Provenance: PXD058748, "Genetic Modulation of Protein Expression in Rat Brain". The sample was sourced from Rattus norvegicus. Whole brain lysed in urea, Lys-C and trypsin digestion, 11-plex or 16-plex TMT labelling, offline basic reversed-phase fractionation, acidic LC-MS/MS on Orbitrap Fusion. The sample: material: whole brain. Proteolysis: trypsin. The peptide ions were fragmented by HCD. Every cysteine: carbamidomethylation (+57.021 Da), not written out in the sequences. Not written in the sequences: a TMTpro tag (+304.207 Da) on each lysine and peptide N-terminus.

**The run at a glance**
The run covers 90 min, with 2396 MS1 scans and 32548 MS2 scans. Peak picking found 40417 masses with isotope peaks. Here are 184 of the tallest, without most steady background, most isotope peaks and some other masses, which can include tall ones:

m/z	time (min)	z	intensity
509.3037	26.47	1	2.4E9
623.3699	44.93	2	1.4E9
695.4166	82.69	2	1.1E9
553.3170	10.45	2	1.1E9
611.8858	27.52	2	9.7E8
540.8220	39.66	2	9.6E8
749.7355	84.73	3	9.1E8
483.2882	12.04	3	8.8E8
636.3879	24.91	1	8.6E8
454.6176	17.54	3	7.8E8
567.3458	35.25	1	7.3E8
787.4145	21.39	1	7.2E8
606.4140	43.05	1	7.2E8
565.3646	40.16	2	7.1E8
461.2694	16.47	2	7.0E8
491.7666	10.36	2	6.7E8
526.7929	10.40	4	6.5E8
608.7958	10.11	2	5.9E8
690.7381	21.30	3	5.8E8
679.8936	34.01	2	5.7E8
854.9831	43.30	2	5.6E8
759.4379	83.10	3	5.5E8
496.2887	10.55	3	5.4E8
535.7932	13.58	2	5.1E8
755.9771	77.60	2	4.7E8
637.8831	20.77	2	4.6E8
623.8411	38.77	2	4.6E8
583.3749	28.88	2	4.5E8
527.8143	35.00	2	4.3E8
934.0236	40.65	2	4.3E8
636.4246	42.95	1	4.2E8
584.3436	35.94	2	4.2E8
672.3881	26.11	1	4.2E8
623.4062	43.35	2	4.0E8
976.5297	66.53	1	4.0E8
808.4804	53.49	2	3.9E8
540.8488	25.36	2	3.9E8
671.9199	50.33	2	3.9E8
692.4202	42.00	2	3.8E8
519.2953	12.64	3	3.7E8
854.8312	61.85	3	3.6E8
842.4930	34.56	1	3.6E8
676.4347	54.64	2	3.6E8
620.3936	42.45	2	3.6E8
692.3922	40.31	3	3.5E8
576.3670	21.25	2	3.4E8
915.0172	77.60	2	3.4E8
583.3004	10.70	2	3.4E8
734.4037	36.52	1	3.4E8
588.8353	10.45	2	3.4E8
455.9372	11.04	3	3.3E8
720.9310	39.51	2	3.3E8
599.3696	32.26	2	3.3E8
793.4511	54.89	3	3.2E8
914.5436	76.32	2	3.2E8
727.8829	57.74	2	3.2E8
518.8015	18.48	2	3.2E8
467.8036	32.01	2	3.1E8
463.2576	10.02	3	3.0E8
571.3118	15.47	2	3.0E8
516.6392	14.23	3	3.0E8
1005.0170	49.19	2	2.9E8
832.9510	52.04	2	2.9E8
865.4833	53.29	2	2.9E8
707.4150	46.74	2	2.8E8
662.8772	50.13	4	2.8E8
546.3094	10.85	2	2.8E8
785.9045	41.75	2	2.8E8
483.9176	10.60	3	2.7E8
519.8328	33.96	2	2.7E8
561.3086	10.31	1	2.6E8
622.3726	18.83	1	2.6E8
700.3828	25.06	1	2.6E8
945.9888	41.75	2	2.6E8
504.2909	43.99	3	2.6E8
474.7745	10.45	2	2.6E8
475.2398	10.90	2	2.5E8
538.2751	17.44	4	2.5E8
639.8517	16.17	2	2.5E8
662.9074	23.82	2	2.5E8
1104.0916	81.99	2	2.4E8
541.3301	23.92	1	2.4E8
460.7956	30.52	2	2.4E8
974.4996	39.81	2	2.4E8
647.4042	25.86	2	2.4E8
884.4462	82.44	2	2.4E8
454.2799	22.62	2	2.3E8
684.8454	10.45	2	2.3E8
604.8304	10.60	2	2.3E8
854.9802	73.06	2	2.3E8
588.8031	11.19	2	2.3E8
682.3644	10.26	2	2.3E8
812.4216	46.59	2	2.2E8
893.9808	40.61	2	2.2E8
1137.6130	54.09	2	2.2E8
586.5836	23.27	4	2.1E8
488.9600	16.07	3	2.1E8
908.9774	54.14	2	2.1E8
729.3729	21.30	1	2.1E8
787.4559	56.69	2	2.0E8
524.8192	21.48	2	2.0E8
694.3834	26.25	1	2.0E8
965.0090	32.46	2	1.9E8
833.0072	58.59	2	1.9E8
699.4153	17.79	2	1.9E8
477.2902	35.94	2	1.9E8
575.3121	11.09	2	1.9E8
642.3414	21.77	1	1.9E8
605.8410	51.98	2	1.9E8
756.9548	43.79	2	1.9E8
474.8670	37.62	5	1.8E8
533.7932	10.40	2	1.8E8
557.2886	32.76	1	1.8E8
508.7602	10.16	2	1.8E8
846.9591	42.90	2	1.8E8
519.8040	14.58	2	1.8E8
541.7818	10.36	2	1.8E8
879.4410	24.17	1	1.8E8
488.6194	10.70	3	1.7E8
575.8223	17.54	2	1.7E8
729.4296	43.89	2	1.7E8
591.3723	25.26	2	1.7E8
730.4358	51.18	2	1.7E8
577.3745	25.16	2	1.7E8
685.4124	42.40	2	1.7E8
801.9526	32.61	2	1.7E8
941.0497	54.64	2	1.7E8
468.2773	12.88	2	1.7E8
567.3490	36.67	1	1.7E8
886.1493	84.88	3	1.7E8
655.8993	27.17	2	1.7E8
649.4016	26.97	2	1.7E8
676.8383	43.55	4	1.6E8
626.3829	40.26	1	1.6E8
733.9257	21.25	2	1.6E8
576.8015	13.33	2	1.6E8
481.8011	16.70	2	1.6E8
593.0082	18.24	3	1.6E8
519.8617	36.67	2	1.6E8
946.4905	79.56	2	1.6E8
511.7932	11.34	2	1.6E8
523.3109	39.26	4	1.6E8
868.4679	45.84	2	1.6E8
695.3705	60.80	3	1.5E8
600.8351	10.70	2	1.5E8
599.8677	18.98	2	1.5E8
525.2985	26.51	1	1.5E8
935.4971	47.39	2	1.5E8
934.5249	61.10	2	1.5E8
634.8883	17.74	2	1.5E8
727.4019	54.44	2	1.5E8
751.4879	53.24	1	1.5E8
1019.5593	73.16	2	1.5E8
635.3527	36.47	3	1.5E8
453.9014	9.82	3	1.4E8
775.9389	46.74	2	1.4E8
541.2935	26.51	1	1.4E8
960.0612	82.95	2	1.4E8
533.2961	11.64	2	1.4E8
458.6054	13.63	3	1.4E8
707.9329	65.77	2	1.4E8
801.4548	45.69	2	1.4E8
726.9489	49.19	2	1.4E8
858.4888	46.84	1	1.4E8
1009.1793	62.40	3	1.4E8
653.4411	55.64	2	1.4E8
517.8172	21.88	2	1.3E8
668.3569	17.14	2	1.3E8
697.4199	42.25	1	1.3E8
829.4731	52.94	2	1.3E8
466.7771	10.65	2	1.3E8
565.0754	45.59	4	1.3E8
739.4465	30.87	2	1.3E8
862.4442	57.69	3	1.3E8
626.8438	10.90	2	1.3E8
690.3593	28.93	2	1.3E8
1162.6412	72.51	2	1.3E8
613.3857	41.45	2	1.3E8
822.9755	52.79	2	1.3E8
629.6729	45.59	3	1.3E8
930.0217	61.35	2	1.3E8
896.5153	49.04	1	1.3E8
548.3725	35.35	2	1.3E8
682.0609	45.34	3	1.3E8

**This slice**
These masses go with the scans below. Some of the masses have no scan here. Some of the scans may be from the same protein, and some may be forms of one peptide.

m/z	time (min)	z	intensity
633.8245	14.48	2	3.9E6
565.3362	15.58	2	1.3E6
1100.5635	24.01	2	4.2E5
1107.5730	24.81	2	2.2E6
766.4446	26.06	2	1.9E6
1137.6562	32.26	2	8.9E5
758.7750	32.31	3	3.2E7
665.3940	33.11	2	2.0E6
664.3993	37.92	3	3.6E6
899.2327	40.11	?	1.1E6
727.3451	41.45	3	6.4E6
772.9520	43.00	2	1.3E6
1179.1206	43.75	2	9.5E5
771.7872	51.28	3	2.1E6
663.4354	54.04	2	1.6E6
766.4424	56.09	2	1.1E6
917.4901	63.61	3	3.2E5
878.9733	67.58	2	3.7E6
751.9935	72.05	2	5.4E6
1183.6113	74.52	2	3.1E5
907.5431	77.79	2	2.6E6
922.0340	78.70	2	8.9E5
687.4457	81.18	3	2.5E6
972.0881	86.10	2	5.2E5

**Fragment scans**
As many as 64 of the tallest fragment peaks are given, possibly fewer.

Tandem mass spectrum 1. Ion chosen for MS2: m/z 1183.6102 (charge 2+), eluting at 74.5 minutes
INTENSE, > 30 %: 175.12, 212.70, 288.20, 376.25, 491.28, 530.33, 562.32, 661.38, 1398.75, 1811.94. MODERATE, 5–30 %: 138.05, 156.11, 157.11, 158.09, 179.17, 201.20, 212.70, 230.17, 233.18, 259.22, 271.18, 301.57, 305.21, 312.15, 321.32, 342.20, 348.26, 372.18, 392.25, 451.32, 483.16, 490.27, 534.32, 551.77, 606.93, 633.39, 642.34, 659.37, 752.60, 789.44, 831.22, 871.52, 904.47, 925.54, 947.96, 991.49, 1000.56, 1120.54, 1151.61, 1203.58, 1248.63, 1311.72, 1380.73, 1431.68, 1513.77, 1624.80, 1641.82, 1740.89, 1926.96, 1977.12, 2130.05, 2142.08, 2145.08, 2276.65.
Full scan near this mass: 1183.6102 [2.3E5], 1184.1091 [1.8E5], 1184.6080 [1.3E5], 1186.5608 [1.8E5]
Proposed peptide: ADAVQDSEM[Oxidation]VELVELEIR (confidence 99%)
Interpreted peaks: 157.11 is y1-H2O; 158.09 is y1-NH3; 175.12 is y1; 271.18 is y2-NH3; 288.20 is y2; 305.21 is intact tag; 342.20 is int VEL; 348.26 is a1; 372.18 is int ELE; 376.25 is b1; 491.28 is b2; 530.33 is y4; 534.32 is a3; 562.32 is b3; 633.39 is a4; 642.34 is y5-NH3; 659.37 is y5; 661.38 is b4; 789.44 is b5; 871.52 is y7; 904.47 is b6; 991.49 is b7; 1000.56 is y8; 1120.54 is b8; 1151.61 is prec-CH4SO++; 1203.58 is b9-CH4SO; 1311.72 is y11-CH4SO; 1398.75 is y12-CH4SO; 1431.68 is b11-CH4SO; 1513.77 is y13-CH4SO; 1641.82 is y14-CH4SO; 1740.89 is y15-CH4SO; 1811.94 is y16-CH4SO; 1926.96 is y17-CH4SO

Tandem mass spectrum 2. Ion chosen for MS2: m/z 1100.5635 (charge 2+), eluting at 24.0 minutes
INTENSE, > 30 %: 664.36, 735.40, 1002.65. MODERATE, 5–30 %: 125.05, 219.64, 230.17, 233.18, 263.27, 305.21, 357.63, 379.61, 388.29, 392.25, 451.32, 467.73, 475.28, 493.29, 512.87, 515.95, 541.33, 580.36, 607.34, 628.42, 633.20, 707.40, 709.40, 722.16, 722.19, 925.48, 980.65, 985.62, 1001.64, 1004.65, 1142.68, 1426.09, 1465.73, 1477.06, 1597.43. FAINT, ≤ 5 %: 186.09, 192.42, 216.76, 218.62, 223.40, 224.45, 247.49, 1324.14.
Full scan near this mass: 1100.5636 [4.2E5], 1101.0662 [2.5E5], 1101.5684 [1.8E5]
Proposed peptide: STNGAPGSVAESEEEK (confidence 99%)
Interpreted peaks: 305.21 is intact tag; 392.25 is b1; 451.32 is y1; 475.28 is b2-H2O; 493.29 is b2; 580.36 is y2; 607.34 is b3; 664.36 is b4; 707.40 is a5; 709.40 is y3; 735.40 is b5; 925.48 is y5; 1465.73 is y11

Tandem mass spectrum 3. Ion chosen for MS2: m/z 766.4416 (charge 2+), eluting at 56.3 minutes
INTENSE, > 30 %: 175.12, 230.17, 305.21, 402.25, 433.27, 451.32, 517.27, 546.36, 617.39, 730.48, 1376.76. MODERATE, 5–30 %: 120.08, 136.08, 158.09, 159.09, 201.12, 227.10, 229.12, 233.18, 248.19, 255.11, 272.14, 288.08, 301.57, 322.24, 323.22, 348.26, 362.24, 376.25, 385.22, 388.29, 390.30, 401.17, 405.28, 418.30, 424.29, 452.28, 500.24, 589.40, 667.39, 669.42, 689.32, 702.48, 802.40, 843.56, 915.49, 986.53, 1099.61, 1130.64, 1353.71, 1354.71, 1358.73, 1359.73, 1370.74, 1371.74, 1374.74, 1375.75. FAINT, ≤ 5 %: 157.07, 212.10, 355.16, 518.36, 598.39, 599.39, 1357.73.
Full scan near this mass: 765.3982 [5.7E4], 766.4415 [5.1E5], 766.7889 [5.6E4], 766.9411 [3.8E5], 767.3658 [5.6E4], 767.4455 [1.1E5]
Proposed peptide: QLALIGDDINR (confidence 99%)
Interpreted peaks: 158.09 is y1-NH3; 175.12 is y1; 201.12 is int DI-CO; 229.12 is int DI; 272.14 is y2-NH3; 288.08 is int GDD; 305.21 is intact tag; 385.22 is y3-NH3; 401.17 is int IGDD; 402.25 is y3; 405.28 is a1; 433.27 is b1; 500.24 is y4-NH3; 517.27 is y4; 518.36 is a2; 546.36 is b2; 589.40 is a3; 617.39 is b3; 689.32 is y6; 702.48 is a4; 730.48 is b4; 802.40 is y7; 843.56 is b5; 915.49 is y8; 986.53 is y9; 1099.61 is y10; 1130.64 is b8

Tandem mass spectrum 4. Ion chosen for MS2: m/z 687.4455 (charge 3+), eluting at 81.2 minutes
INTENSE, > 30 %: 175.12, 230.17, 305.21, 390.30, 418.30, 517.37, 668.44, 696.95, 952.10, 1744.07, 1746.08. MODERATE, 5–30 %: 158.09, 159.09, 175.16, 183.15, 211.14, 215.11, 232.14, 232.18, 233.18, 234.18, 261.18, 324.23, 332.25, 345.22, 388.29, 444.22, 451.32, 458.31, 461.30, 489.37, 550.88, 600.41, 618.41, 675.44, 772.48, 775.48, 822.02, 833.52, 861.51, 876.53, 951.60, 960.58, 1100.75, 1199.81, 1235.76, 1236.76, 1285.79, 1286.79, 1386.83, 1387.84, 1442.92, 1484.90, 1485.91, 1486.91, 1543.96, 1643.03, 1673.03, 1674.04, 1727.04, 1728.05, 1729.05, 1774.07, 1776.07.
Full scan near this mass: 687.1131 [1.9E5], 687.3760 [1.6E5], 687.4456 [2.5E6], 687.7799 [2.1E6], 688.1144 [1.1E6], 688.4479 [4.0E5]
Proposed peptide: LVTGWVKPIIIGR (confidence 99%)
Interpreted peaks: 158.09 is y1-NH3; 159.09 is imm(W); 175.12 is y1; 183.15 is int PI-CO; 211.14 is int PI; 215.11 is y2-NH3; 232.14 is y2; 305.21 is intact tag; 324.23 is int PII; 345.22 is y3; 390.30 is a1; 418.30 is b1; 444.22 is int VTGW; 458.31 is y4; 489.37 is a2; 517.37 is b2; 550.88 is y7++; 600.41 is y8++; 618.41 is b3; 668.44 is y6; 675.44 is b4; 696.95 is b7++; 772.48 is y11++; 775.48 is int GWVK; 822.02 is y12++; 833.52 is a5; 861.51 is b5; 960.58 is b6; 1100.75 is y7; 1199.81 is y8; 1442.92 is y10; 1543.96 is y11; 1643.03 is y12

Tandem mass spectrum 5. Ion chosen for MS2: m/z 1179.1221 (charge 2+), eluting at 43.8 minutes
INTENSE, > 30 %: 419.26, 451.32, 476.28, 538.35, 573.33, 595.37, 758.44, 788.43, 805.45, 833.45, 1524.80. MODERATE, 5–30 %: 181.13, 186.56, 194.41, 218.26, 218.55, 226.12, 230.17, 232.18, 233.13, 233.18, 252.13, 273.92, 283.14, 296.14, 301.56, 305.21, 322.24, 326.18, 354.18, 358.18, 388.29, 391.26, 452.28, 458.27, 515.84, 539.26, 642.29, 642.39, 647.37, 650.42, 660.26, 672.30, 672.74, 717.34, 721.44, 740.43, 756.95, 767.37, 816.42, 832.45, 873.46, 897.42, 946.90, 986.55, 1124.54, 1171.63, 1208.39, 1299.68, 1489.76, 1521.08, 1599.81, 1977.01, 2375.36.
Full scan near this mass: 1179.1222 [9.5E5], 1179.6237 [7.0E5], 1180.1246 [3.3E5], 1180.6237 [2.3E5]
Proposed peptide: NGPPYPQGAGQLDYGSK (confidence 99%)
Interpreted peaks: 226.12 is int PQ; 252.13 is int GPP; 283.14 is int PQG; 305.21 is intact tag; 354.18 is int PQGA; 358.18 is int PPY; 391.26 is a1; 419.26 is b1; 451.32 is y1; 458.27 is b2-H2O; 476.28 is b2; 538.35 is y2; 539.26 is int PQGAGQ; 573.33 is b3; 595.37 is y3; 740.43 is y4-H2O; 758.44 is y4; 805.45 is a5; 816.42 is b5-NH3; 833.45 is b5; 873.46 is y5; 986.55 is y6; 1171.63 is y8; 1299.68 is y10; 1524.80 is y12; 1599.81 is b13

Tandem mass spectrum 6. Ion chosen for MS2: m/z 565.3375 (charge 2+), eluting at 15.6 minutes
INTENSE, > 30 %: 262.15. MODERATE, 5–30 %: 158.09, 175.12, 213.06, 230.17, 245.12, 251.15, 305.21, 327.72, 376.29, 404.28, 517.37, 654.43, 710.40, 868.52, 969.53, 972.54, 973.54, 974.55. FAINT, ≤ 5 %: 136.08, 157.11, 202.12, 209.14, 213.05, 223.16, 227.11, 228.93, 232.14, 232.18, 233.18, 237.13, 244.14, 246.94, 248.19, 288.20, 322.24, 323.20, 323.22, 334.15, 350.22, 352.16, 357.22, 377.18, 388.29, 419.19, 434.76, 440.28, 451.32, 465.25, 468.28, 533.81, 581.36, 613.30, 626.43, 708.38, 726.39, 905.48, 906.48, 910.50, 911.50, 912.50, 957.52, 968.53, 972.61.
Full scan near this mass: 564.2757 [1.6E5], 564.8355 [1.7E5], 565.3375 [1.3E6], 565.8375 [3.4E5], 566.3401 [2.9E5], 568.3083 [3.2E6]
Proposed peptide: VLHVDSR (confidence 85%)
Interpreted peaks: 157.11 is y1-H2O; 158.09 is y1-NH3; 175.12 is y1; 209.14 is int HV-CO; 223.16 is int LH-CO; 237.13 is int HV; 244.14 is y2-H2O; 245.12 is y2-NH3; 251.15 is int LH; 262.15 is y2; 305.21 is intact tag; 350.22 is int LHV; 352.16 is int HVD; 376.29 is a1; 377.18 is y3; 404.28 is b1; 434.76 is b5++; 465.25 is int LHVD; 517.37 is b2; 613.30 is y5; 626.43 is a3; 654.43 is b3; 708.38 is y6-H2O; 726.39 is y6; 868.52 is b5

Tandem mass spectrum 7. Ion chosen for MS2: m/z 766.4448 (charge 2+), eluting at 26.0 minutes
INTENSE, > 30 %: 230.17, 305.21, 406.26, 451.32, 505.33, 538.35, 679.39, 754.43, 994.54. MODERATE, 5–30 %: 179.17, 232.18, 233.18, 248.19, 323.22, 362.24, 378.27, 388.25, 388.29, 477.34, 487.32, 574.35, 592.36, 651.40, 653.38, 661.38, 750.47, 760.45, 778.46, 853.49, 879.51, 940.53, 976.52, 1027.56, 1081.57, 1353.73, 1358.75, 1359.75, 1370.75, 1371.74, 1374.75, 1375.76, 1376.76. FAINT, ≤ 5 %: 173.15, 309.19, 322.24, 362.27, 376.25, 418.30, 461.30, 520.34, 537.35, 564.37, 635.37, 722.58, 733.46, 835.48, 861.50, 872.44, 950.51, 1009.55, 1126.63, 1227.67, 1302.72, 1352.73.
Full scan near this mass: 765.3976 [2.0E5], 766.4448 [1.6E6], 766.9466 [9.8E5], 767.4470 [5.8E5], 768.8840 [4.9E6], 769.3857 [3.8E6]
Proposed peptide: TVSSVTDSK (confidence 99%)
Interpreted peaks: 305.21 is intact tag; 378.27 is a1; 406.26 is b1; 451.32 is y1; 477.34 is a2; 487.32 is b2-H2O; 505.33 is b2; 520.34 is y2-H2O; 538.35 is y2; 564.37 is a3; 574.35 is b3-H2O; 592.36 is b3; 635.37 is y3-H2O; 651.40 is a4; 653.38 is y3; 661.38 is b4-H2O; 679.39 is b4; 750.47 is a5; 754.43 is y4; 760.45 is b5-H2O; 778.46 is b5; 835.48 is y5-H2O; 853.49 is y5; 861.50 is b6-H2O; 879.51 is b6; 940.53 is y6; 976.52 is b7-H2O; 994.54 is b7; 1009.55 is y7-H2O; 1027.56 is y7; 1081.57 is b8; 1126.63 is y8

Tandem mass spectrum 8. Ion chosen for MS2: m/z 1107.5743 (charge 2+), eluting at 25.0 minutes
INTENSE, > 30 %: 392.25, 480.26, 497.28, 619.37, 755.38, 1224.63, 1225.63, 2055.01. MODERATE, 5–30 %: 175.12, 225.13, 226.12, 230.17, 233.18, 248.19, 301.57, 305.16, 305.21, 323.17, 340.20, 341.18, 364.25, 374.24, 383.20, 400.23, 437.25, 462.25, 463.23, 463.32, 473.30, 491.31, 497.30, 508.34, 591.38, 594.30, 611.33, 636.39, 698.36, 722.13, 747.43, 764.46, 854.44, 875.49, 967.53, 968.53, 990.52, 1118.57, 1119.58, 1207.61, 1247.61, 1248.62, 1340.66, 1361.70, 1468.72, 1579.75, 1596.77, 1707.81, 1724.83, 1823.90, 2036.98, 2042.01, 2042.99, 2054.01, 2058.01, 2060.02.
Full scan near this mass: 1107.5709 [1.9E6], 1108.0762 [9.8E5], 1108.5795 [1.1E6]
Proposed peptide: SVQQQDQELVGSNPPQR (confidence 99%)
Interpreted peaks: 175.12 is y1; 226.12 is int PQ; 305.21 is intact tag; 323.17 is int PPQ; 364.25 is a1; 383.20 is y3-NH3; 392.25 is b1; 400.23 is y3; 463.32 is a2; 473.30 is b2-H2O; 480.26 is y4-NH3; 491.31 is b2; 497.28 is y4; 591.38 is a3; 594.30 is y5-NH3; 611.33 is y5; 619.37 is b3; 698.36 is y6; 747.43 is b4; 755.38 is y7; 854.44 is y8; 875.49 is b5; 967.53 is y9; 968.53 is y9 isotope; 990.52 is b6; 1118.57 is b7; 1119.58 is b7 isotope; 1207.61 is y11-NH3; 1224.63 is y11; 1225.63 is y11 isotope; 1247.61 is b8; 1248.62 is b8 isotope

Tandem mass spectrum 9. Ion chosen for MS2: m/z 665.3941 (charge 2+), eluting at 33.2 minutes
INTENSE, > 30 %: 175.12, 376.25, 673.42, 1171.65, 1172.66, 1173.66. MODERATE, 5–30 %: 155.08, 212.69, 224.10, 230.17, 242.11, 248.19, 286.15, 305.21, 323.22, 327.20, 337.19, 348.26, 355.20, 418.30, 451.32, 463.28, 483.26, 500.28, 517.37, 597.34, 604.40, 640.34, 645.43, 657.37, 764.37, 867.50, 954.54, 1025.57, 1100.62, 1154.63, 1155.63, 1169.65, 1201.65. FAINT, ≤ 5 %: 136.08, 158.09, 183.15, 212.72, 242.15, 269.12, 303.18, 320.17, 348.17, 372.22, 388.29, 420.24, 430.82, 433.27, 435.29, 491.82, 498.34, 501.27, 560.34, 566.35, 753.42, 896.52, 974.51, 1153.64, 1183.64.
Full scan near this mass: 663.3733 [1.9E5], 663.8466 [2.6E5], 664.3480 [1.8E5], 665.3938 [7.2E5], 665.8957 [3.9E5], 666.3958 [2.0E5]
Proposed peptide: ASPLPGSLQR (confidence 99%)
Interpreted peaks: 158.09 is y1-NH3; 175.12 is y1; 224.10 is int PGS-H2O; 242.11 is int PGS; 286.15 is y2-NH3; 303.18 is y2; 305.21 is intact tag; 348.26 is a1; 355.20 is int LPGS; 376.25 is b1; 435.29 is a2; 463.28 is b2; 483.26 is int PGSLQ; 560.34 is b3; 640.34 is y6-NH3; 645.43 is a4; 657.37 is y6; 673.42 is b4; 753.42 is y7-NH3; 867.50 is y8; 896.52 is b7-H2O; 954.54 is y9

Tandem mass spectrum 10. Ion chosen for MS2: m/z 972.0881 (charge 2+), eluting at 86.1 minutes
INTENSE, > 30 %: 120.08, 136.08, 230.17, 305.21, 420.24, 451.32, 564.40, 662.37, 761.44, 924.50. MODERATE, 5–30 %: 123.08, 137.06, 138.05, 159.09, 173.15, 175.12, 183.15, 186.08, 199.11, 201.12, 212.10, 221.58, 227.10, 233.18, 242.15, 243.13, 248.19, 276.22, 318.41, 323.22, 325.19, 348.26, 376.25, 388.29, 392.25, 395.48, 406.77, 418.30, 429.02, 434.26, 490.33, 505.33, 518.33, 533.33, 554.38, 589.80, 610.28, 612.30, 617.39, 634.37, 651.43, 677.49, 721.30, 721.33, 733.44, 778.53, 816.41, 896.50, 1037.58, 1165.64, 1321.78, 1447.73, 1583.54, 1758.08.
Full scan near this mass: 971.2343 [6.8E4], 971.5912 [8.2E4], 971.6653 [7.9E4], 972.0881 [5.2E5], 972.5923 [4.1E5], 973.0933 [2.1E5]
Proposed peptide: DLEVYLQTLLK (confidence 99%)
Interpreted peaks: 136.08 is imm(Y); 242.15 is int LQ; 243.13 is int LE; 305.21 is intact tag; 392.25 is a1; 420.24 is b1; 451.32 is y1; 505.33 is a2; 533.33 is b2; 564.40 is y2; 634.37 is a3; 662.37 is b3; 677.49 is y3; 733.44 is a4; 761.44 is b4; 778.53 is y4; 896.50 is a5; 924.50 is b5; 1037.58 is b6; 1165.64 is b7

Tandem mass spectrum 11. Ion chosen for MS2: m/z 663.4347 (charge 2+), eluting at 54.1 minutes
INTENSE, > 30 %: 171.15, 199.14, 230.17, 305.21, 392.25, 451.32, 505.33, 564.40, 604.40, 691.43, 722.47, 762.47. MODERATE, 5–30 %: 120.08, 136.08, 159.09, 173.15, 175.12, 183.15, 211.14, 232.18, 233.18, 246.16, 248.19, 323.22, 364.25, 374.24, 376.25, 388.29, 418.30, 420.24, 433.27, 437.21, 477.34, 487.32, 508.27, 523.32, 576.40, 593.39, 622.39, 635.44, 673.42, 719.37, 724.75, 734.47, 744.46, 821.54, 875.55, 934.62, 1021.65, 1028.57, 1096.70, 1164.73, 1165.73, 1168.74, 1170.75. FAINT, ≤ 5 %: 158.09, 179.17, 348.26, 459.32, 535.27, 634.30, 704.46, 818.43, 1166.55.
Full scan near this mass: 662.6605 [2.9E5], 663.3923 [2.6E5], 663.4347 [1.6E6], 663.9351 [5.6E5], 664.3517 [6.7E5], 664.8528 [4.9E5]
Proposed peptide: SIVSALK (confidence 80%) / SLVSALK (confidence 20%)
Leucine and isoleucine cannot be told apart here.
Interpreted peaks (best match): 305.21 is intact tag; 364.25 is a1; 392.25 is b1; 451.32 is y1; 477.34 is a2; 487.32 is b2-H2O; 505.33 is b2; 564.40 is y2; 576.40 is a3; 604.40 is b3; 635.44 is y3; 673.42 is b4-H2O; 691.43 is b4; 704.46 is y4-H2O; 722.47 is y4; 734.47 is a5; 744.46 is b5-H2O; 762.47 is b5; 821.54 is y5; 875.55 is b6; 934.62 is y6

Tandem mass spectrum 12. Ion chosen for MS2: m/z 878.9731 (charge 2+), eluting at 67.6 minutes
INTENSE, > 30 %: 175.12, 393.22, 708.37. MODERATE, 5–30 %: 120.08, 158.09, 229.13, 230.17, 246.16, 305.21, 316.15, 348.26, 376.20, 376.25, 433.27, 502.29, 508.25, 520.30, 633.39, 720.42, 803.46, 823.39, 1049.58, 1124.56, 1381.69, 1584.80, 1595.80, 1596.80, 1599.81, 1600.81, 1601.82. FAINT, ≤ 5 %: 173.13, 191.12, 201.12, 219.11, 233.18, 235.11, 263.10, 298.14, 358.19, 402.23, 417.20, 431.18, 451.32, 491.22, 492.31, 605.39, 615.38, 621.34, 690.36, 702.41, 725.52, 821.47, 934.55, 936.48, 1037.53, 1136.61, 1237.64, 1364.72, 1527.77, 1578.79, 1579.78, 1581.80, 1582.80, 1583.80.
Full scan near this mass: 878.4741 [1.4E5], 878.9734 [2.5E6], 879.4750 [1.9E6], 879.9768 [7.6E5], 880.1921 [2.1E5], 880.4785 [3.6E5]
Proposed peptide: AGSISTLDSLDFAR (confidence 99%)
Interpreted peaks: 120.08 is imm(F); 158.09 is y1-NH3; 173.13 is int SI-CO; 175.12 is y1; 191.12 is int FA-CO; 201.12 is int SI; 219.11 is int FA; 229.13 is y2-NH3; 235.11 is int DF-CO; 246.16 is y2; 263.10 is int DF; 298.14 is int LDS-H2O; 305.21 is intact tag; 316.15 is int LDS; 348.26 is a1; 376.20 is y3-NH3; 376.25 is b1; 393.22 is y3; 417.20 is int STLD; 431.18 is int DSLD; 433.27 is b2; 491.22 is y4-NH3; 492.31 is a3; 502.29 is b3-H2O; 508.25 is y4; 520.30 is b3; 605.39 is a4; 615.38 is b4-H2O; 621.34 is y5; 633.39 is b4; 690.36 is y6-H2O; 702.41 is b5-H2O; 708.37 is y6; 720.42 is b5; 803.46 is b6-H2O; 821.47 is b6; 823.39 is y7; 934.55 is b7; 936.48 is y8; 1037.53 is y9; 1049.58 is b8; 1124.56 is y10; 1136.61 is b9; 1237.64 is y11; 1364.72 is b11; 1381.69 is y13

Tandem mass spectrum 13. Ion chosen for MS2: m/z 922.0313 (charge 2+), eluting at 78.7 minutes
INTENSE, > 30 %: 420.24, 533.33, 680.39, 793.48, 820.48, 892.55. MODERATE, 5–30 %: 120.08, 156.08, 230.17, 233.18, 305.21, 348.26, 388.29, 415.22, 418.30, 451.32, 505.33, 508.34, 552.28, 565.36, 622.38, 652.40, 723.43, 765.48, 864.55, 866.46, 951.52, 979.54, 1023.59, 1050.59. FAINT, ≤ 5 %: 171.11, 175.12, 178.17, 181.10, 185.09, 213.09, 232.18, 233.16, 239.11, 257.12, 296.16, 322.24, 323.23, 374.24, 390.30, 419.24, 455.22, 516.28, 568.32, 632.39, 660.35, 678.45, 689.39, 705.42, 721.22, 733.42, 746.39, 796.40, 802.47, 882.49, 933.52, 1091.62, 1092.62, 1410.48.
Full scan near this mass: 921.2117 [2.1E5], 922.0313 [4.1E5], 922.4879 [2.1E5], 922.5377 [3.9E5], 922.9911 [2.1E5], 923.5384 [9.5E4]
Proposed peptide: DIFLVMPTGGGK (confidence 99%)
Interpreted peaks: 120.08 is imm(F); 305.21 is intact tag; 374.24 is int IFL; 420.24 is b1; 451.32 is y1; 505.33 is a2; 508.34 is y2; 533.33 is b2; 565.36 is y3; 622.38 is y4; 652.40 is a3; 680.39 is b3; 705.42 is y5-H2O; 723.43 is y5; 765.48 is a4; 793.48 is b4; 802.47 is y6-H2O; 820.48 is y6; 864.55 is a5; 892.55 is b5; 933.52 is y7-H2O; 951.52 is y7; 1023.59 is b6; 1050.59 is y8

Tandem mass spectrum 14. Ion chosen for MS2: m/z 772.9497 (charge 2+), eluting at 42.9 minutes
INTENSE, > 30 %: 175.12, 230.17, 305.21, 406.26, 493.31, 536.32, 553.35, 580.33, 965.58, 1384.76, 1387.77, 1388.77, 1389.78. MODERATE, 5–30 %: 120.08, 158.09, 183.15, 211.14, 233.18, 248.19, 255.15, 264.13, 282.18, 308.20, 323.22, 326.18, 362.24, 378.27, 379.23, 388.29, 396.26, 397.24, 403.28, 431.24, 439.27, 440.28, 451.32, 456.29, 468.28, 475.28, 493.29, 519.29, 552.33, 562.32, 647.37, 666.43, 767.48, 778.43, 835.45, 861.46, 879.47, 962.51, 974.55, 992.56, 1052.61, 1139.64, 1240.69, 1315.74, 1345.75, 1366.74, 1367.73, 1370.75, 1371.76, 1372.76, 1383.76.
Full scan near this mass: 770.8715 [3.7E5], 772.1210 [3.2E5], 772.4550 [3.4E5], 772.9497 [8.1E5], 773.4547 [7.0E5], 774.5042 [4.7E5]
Proposed peptide: TSSPTTLPPLAR (confidence 99%)
Interpreted peaks: 158.09 is y1-NH3; 175.12 is y1; 183.15 is int LP-CO; 211.14 is int LP; 282.18 is int PLA; 305.21 is intact tag; 308.20 is int LPP; 378.27 is a1; 379.23 is int PPLA; 406.26 is b1; 439.27 is y4-NH3; 456.29 is y4; 475.28 is b2-H2O; 493.29 is b2; 536.32 is y5-NH3; 552.33 is a3; 553.35 is y5; 562.32 is b3-H2O; 580.33 is b3; 666.43 is y6; 767.48 is y7; 778.43 is b5; 861.46 is b6-H2O; 879.47 is b6; 965.58 is y9; 974.55 is b7-H2O; 992.56 is b7; 1052.61 is y10; 1139.64 is y11

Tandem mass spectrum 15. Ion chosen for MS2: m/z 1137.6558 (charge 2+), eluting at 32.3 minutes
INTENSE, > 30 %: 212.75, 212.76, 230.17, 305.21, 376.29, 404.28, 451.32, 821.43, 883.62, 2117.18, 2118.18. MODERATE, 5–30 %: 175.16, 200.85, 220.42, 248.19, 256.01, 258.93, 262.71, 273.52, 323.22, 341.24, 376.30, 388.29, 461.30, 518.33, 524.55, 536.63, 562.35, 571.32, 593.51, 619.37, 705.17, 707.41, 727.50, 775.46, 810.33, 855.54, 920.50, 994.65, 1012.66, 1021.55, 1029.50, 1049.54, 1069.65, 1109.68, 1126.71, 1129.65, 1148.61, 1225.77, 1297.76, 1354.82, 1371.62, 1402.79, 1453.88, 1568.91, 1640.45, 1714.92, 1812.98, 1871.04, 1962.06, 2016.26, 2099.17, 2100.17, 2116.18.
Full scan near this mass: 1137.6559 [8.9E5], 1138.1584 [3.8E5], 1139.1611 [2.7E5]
Proposed peptide: VGGTSDVEVNEKK (confidence 99%)
Interpreted peaks: 305.21 is intact tag; 376.29 is a1; 404.28 is b1; 451.32 is y1; 461.30 is b2; 518.33 is b3; 562.35 is int EK; 619.37 is b4; 775.46 is int VNEK; 821.43 is b6; 883.62 is y2; 920.50 is b7; 994.65 is y3-H2O; 1012.66 is y3; 1021.55 is a8; 1049.54 is b8; 1109.68 is y4-NH3; 1126.71 is y4; 1148.61 is b9; 1225.77 is y5; 1354.82 is y6; 1453.88 is y7; 1568.91 is y8; 1871.04 is y12

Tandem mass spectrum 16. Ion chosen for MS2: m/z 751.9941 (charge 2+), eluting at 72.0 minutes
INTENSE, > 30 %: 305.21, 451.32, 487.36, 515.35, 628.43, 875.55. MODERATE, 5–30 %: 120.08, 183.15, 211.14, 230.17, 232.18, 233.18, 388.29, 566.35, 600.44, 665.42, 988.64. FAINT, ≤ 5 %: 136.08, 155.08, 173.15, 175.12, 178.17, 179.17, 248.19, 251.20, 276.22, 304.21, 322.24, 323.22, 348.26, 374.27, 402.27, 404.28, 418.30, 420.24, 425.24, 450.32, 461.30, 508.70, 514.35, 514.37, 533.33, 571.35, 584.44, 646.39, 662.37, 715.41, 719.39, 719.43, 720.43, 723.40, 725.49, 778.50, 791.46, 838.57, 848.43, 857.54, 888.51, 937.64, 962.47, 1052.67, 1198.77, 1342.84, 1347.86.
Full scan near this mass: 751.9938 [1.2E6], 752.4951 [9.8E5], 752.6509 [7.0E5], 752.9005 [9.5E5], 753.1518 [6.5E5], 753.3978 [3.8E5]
Proposed peptide: PIIPLVDK (confidence 90%) / IPLDLVPK (confidence 5%)
More than one sequence is compatible with the scan.
Interpreted peaks (best match): 183.15 is int IP-CO; 211.14 is int IP; 305.21 is intact tag; 374.27 is a1; 402.27 is b1; 425.24 is int PLVD; 451.32 is y1; 487.36 is a2; 515.35 is b2; 566.35 is y2; 600.44 is a3; 628.43 is b3; 665.42 is y3; 725.49 is b4; 778.50 is y4; 838.57 is b5; 857.54 is y5-H2O; 875.55 is y5; 937.64 is b6; 988.64 is y6; 1052.67 is b7

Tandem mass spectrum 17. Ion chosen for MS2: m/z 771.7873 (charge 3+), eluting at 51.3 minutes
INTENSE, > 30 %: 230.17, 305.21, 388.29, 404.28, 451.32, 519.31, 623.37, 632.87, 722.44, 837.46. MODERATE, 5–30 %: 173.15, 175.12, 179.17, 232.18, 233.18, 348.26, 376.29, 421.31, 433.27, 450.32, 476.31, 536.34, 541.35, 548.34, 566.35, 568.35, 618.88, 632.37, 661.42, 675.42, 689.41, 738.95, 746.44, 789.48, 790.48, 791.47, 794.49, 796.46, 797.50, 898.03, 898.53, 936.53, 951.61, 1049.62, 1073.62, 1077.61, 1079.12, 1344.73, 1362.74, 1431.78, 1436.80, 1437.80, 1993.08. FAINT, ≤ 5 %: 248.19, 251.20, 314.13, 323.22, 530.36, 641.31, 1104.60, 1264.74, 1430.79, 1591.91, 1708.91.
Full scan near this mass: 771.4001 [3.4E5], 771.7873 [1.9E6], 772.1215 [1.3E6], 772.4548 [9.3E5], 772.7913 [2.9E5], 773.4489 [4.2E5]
Proposed peptide: VDKPSEIVDVGDK (confidence 99%)
Interpreted peaks: 305.21 is intact tag; 314.13 is int PSE; 376.29 is a1; 404.28 is b1; 451.32 is y1; 476.31 is b3++; 519.31 is b2; 530.36 is int KP; 548.34 is y2-H2O; 566.35 is y2; 568.35 is b5++; 623.37 is y3; 632.87 is b6++; 641.31 is int PSEIVD; 689.41 is b7++; 722.44 is y4; 738.95 is b8++; 746.44 is int KPSE; 796.46 is b9++; 837.46 is y5; 898.03 is y11++; 898.53 is y11++ isotope; 936.53 is y6; 951.61 is b3; 1049.62 is y7; 1264.74 is b6; 1344.73 is y10-H2O; 1362.74 is y10; 1591.91 is b9

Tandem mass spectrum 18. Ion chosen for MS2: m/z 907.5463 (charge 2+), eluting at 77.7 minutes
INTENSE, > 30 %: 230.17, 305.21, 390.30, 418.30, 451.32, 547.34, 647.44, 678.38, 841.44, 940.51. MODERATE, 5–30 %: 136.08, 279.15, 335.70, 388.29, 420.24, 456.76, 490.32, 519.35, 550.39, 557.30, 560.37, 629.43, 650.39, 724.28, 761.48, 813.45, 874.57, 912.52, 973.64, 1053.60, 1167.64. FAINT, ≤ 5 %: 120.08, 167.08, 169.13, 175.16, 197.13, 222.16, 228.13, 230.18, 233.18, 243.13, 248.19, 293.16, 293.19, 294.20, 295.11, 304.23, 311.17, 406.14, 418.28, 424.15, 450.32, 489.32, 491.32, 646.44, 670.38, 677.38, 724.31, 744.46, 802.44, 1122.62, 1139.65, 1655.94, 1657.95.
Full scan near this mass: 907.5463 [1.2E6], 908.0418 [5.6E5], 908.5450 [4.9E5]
Proposed peptide: LEMYVLNPVK (confidence 90%)
Interpreted peaks: 136.08 is imm(Y); 169.13 is int PV-CO; 197.13 is int PV; 228.13 is int LN; 295.11 is int MY; 305.21 is intact tag; 311.17 is int NPV; 390.30 is a1; 406.14 is int EMY-H2O; 418.30 is b1; 424.15 is int EMY; 451.32 is y1; 519.35 is a2; 547.34 is b2; 550.39 is y2; 629.43 is y3-H2O; 647.44 is y3; 650.39 is a3; 678.38 is b3; 744.46 is y4-NH3; 761.48 is y4; 813.45 is a4; 841.44 is b4; 874.57 is y5; 912.52 is a5; 940.51 is b5; 973.64 is y6; 1053.60 is b6; 1139.65 is a7; 1167.64 is b7

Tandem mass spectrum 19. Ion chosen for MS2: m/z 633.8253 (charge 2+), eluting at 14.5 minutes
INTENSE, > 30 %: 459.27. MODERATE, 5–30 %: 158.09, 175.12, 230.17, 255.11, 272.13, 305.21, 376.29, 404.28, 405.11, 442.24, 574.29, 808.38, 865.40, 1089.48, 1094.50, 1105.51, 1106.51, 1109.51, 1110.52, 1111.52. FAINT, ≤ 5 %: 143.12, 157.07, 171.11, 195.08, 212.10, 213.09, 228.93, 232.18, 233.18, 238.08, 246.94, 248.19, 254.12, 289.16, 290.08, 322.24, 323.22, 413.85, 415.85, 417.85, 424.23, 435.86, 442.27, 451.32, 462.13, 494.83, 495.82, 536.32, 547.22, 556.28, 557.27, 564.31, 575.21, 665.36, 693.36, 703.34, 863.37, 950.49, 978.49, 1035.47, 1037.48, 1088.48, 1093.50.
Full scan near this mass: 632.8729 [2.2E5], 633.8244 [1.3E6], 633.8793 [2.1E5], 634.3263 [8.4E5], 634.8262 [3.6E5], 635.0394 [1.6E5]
Proposed peptide: VCEDGINR (confidence 99%)
Interpreted peaks: 143.12 is int GI-CO; 158.09 is y1-NH3; 171.11 is int GI; 175.12 is y1; 272.13 is y2-NH3; 289.16 is y2; 290.08 is int CE; 305.21 is intact tag; 376.29 is a1; 404.28 is b1; 405.11 is int CED; 442.24 is y4-NH3; 459.27 is y4; 462.13 is int CEDG; 536.32 is a2; 556.28 is y5-H2O; 557.27 is y5-NH3; 564.31 is b2; 574.29 is y5; 665.36 is a3; 693.36 is b3; 703.34 is y6; 808.38 is b4; 863.37 is y7; 865.40 is b5; 950.49 is a6; 978.49 is b6

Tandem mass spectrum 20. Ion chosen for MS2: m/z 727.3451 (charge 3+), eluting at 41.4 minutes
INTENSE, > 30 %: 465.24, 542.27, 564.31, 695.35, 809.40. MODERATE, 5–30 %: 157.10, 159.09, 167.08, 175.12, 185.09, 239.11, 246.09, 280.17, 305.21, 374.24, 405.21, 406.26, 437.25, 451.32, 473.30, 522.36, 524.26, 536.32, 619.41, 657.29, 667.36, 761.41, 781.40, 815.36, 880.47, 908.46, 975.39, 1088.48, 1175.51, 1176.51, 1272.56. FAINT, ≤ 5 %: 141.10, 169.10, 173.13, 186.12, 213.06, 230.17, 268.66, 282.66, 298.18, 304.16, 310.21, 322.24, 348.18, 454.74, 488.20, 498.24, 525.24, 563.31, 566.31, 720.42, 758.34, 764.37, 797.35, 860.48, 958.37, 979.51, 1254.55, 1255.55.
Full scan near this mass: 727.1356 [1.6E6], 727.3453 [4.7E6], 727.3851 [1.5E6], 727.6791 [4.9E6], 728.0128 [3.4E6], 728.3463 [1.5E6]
Proposed peptide: CVMNVPSLCGTDHTER (confidence 99%)
Interpreted peaks: 157.10 is int PS-CO; 167.08 is int PS-H2O; 175.12 is y1; 185.09 is int PS; 239.11 is int HT; 246.09 is int MN; 280.17 is int PSL-H2O; 298.18 is int PSL; 304.16 is y2; 305.21 is intact tag; 405.21 is y3; 437.25 is a1; 465.24 is b1; 488.20 is y8++; 524.26 is y4-H2O; 525.24 is y4-NH3; 536.32 is a2; 542.27 is y4; 564.31 is b2; 657.29 is y5; 667.36 is a3; 695.35 is b3; 758.34 is y6; 781.40 is a4; 797.35 is y7-H2O; 809.40 is b4; 815.36 is y7; 880.47 is a5; 908.46 is b5; 958.37 is y8-NH3; 975.39 is y8; 1088.48 is y9; 1175.51 is y10; 1176.51 is y10 isotope; 1254.55 is y11-H2O; 1255.55 is y11-H2O isotope; 1272.56 is y11

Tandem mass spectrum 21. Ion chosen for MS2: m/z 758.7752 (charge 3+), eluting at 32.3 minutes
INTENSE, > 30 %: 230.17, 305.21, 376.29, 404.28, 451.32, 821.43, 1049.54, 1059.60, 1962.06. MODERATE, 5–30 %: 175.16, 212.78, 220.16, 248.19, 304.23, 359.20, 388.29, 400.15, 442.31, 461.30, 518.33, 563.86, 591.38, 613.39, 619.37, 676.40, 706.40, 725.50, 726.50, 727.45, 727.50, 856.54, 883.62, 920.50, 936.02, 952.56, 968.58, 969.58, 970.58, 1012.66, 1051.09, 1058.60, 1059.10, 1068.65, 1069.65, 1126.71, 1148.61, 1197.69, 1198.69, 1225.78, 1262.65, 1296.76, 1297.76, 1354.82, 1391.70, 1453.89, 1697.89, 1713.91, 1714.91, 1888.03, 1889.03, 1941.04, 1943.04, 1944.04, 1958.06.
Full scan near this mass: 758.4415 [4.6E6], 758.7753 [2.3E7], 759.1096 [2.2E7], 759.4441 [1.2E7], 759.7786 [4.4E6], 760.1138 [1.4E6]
Same neutral mass as scan 15, at another charge and at about the same time. The peaks in common include that scan's b9, y1, y2, y3, y4, y5, y6 and y7.
Proposed peptide: VGGTSDVEVNEKK (confidence 99%)
Interpreted peaks: 305.21 is intact tag; 376.29 is a1; 404.28 is b1; 442.31 is y2++; 451.32 is y1; 461.30 is b2; 518.33 is b3; 563.86 is y4++; 591.38 is a4; 613.39 is y5++; 619.37 is b4; 676.40 is int NEK; 706.40 is b5; 727.45 is y7++; 821.43 is b6; 883.62 is y2; 920.50 is b7; 936.02 is y12++; 1012.66 is y3; 1049.54 is b8; 1126.71 is y4; 1148.61 is b9; 1225.78 is y5; 1262.65 is b10; 1354.82 is y6; 1391.70 is b11; 1453.89 is y7

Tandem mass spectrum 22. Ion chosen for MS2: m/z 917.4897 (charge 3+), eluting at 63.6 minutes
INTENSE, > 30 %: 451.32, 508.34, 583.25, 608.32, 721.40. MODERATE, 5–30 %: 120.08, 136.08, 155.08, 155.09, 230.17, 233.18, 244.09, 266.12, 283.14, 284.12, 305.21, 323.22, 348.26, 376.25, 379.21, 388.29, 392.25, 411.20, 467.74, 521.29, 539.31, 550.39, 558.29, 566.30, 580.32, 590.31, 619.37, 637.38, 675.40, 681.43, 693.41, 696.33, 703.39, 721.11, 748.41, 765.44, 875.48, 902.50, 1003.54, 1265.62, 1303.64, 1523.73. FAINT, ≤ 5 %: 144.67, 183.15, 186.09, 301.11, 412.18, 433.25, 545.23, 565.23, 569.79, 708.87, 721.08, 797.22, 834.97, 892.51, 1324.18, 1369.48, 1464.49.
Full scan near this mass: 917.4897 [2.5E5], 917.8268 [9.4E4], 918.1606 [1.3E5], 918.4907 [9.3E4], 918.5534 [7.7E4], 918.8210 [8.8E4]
Proposed peptide: SESLPGQQGDLATFLHQEGK (confidence 99%)
Interpreted peaks: 120.08 is imm(F); 155.08 is int PG; 186.09 is int GQ; 266.12 is int HQ; 283.14 is int PGQ; 301.11 is int QGD; 305.21 is intact tag; 379.21 is int LHQ; 392.25 is b1; 411.20 is int PGQQ; 451.32 is y1; 508.34 is y2; 521.29 is b2; 580.32 is a3; 583.25 is int PGQQGD; 590.31 is b3-H2O; 608.32 is b3; 619.37 is y3-H2O; 637.38 is y3; 693.41 is a4; 703.39 is b4-H2O; 721.40 is b4; 748.41 is y4-NH3; 765.44 is y4; 875.48 is b6; 902.50 is y5; 1003.54 is b7; 1303.64 is b10

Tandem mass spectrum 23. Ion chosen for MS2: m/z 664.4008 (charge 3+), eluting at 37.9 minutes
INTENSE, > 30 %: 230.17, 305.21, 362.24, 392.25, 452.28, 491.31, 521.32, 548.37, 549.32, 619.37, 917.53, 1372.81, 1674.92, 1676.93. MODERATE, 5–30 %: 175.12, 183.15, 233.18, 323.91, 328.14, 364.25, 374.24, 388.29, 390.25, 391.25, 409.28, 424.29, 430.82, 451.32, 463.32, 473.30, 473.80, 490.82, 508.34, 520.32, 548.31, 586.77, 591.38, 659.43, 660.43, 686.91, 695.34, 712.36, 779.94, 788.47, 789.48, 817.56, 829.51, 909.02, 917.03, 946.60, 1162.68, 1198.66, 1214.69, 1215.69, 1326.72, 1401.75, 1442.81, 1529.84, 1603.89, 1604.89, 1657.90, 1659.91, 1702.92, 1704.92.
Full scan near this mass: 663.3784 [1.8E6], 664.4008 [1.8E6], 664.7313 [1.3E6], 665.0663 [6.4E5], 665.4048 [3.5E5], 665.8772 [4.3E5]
Proposed peptide: SVQPISEERIPK (confidence 90%)
Interpreted peaks: 305.21 is intact tag; 364.25 is a1; 392.25 is b1; 409.28 is y4++; 451.32 is y1; 463.32 is a2; 473.30 is b2-H2O; 473.80 is y5++; 491.31 is b2; 548.37 is y2; 591.38 is a3; 619.37 is b3; 686.91 is y9++; 712.36 is int PISEER; 817.56 is y4; 829.51 is b5; 946.60 is y5; 1162.68 is y7; 1372.81 is y9

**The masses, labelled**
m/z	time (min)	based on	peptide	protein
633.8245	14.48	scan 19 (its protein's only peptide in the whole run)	VCEDGINR	Aagab (rests on one peptide)
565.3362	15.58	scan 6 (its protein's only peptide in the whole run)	VLHVDSR	Chm (rests on one peptide)
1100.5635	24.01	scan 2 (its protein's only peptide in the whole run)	STNGAPGSVAESEEEK	Zfp385b (rests on one peptide)
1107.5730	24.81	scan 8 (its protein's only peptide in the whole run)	SVQQQDQELVGSNPPQR	Dpp6 (or a close relative) (rests on one peptide)
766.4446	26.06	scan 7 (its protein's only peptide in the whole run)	TVSSVTDSK	Maged2 (rests on one peptide)
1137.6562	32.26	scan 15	VGGTSDVEVNEKK	Hspd1
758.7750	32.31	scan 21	VGGTSDVEVNEKK	Hspd1
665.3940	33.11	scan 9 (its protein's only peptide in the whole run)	ASPLPGSLQR	Clasp2 (rests on one peptide)
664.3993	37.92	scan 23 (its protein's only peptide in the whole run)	SVQPISEERIPK	Septin9 (rests on one peptide)
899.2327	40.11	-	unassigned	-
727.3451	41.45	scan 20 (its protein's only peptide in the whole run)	CVMNVPSLCGTDHTER	Prkcb (rests on one peptide)
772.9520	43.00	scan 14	TSSPTTLPPLAR	Eif4g3
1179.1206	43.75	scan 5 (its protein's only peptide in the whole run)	NGPPYPQGAGQLDYGSK	Arhgap32 (rests on one peptide)
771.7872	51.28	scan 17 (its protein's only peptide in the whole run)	VDKPSEIVDVGDK	Zcchc17 (rests on one peptide)
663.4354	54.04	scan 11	SIVSALK (I or L uncertain)	C5 (or a close relative)
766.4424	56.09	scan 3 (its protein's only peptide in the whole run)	QLALIGDDINR	Bak1 (rests on one peptide)
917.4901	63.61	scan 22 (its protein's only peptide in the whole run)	SESLPGQQGDLATFLHQEGK	Ttbk2 (rests on one peptide)
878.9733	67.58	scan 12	AGSISTLDSLDFAR	Relch
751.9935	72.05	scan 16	PIIPLVDK	-
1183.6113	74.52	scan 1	ADAVQDSEM[Oxidation]VELVELEIR	Tufm
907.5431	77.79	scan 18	LEMYVLNPVK	Map1b
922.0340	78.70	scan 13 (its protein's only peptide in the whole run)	DIFLVMPTGGGK	Recql (rests on one peptide)
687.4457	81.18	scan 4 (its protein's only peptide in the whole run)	LVTGWVKPIIIGR	Idh1 (rests on one peptide)
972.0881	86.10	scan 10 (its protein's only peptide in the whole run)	DLEVYLQTLLK	Nisch (rests on one peptide)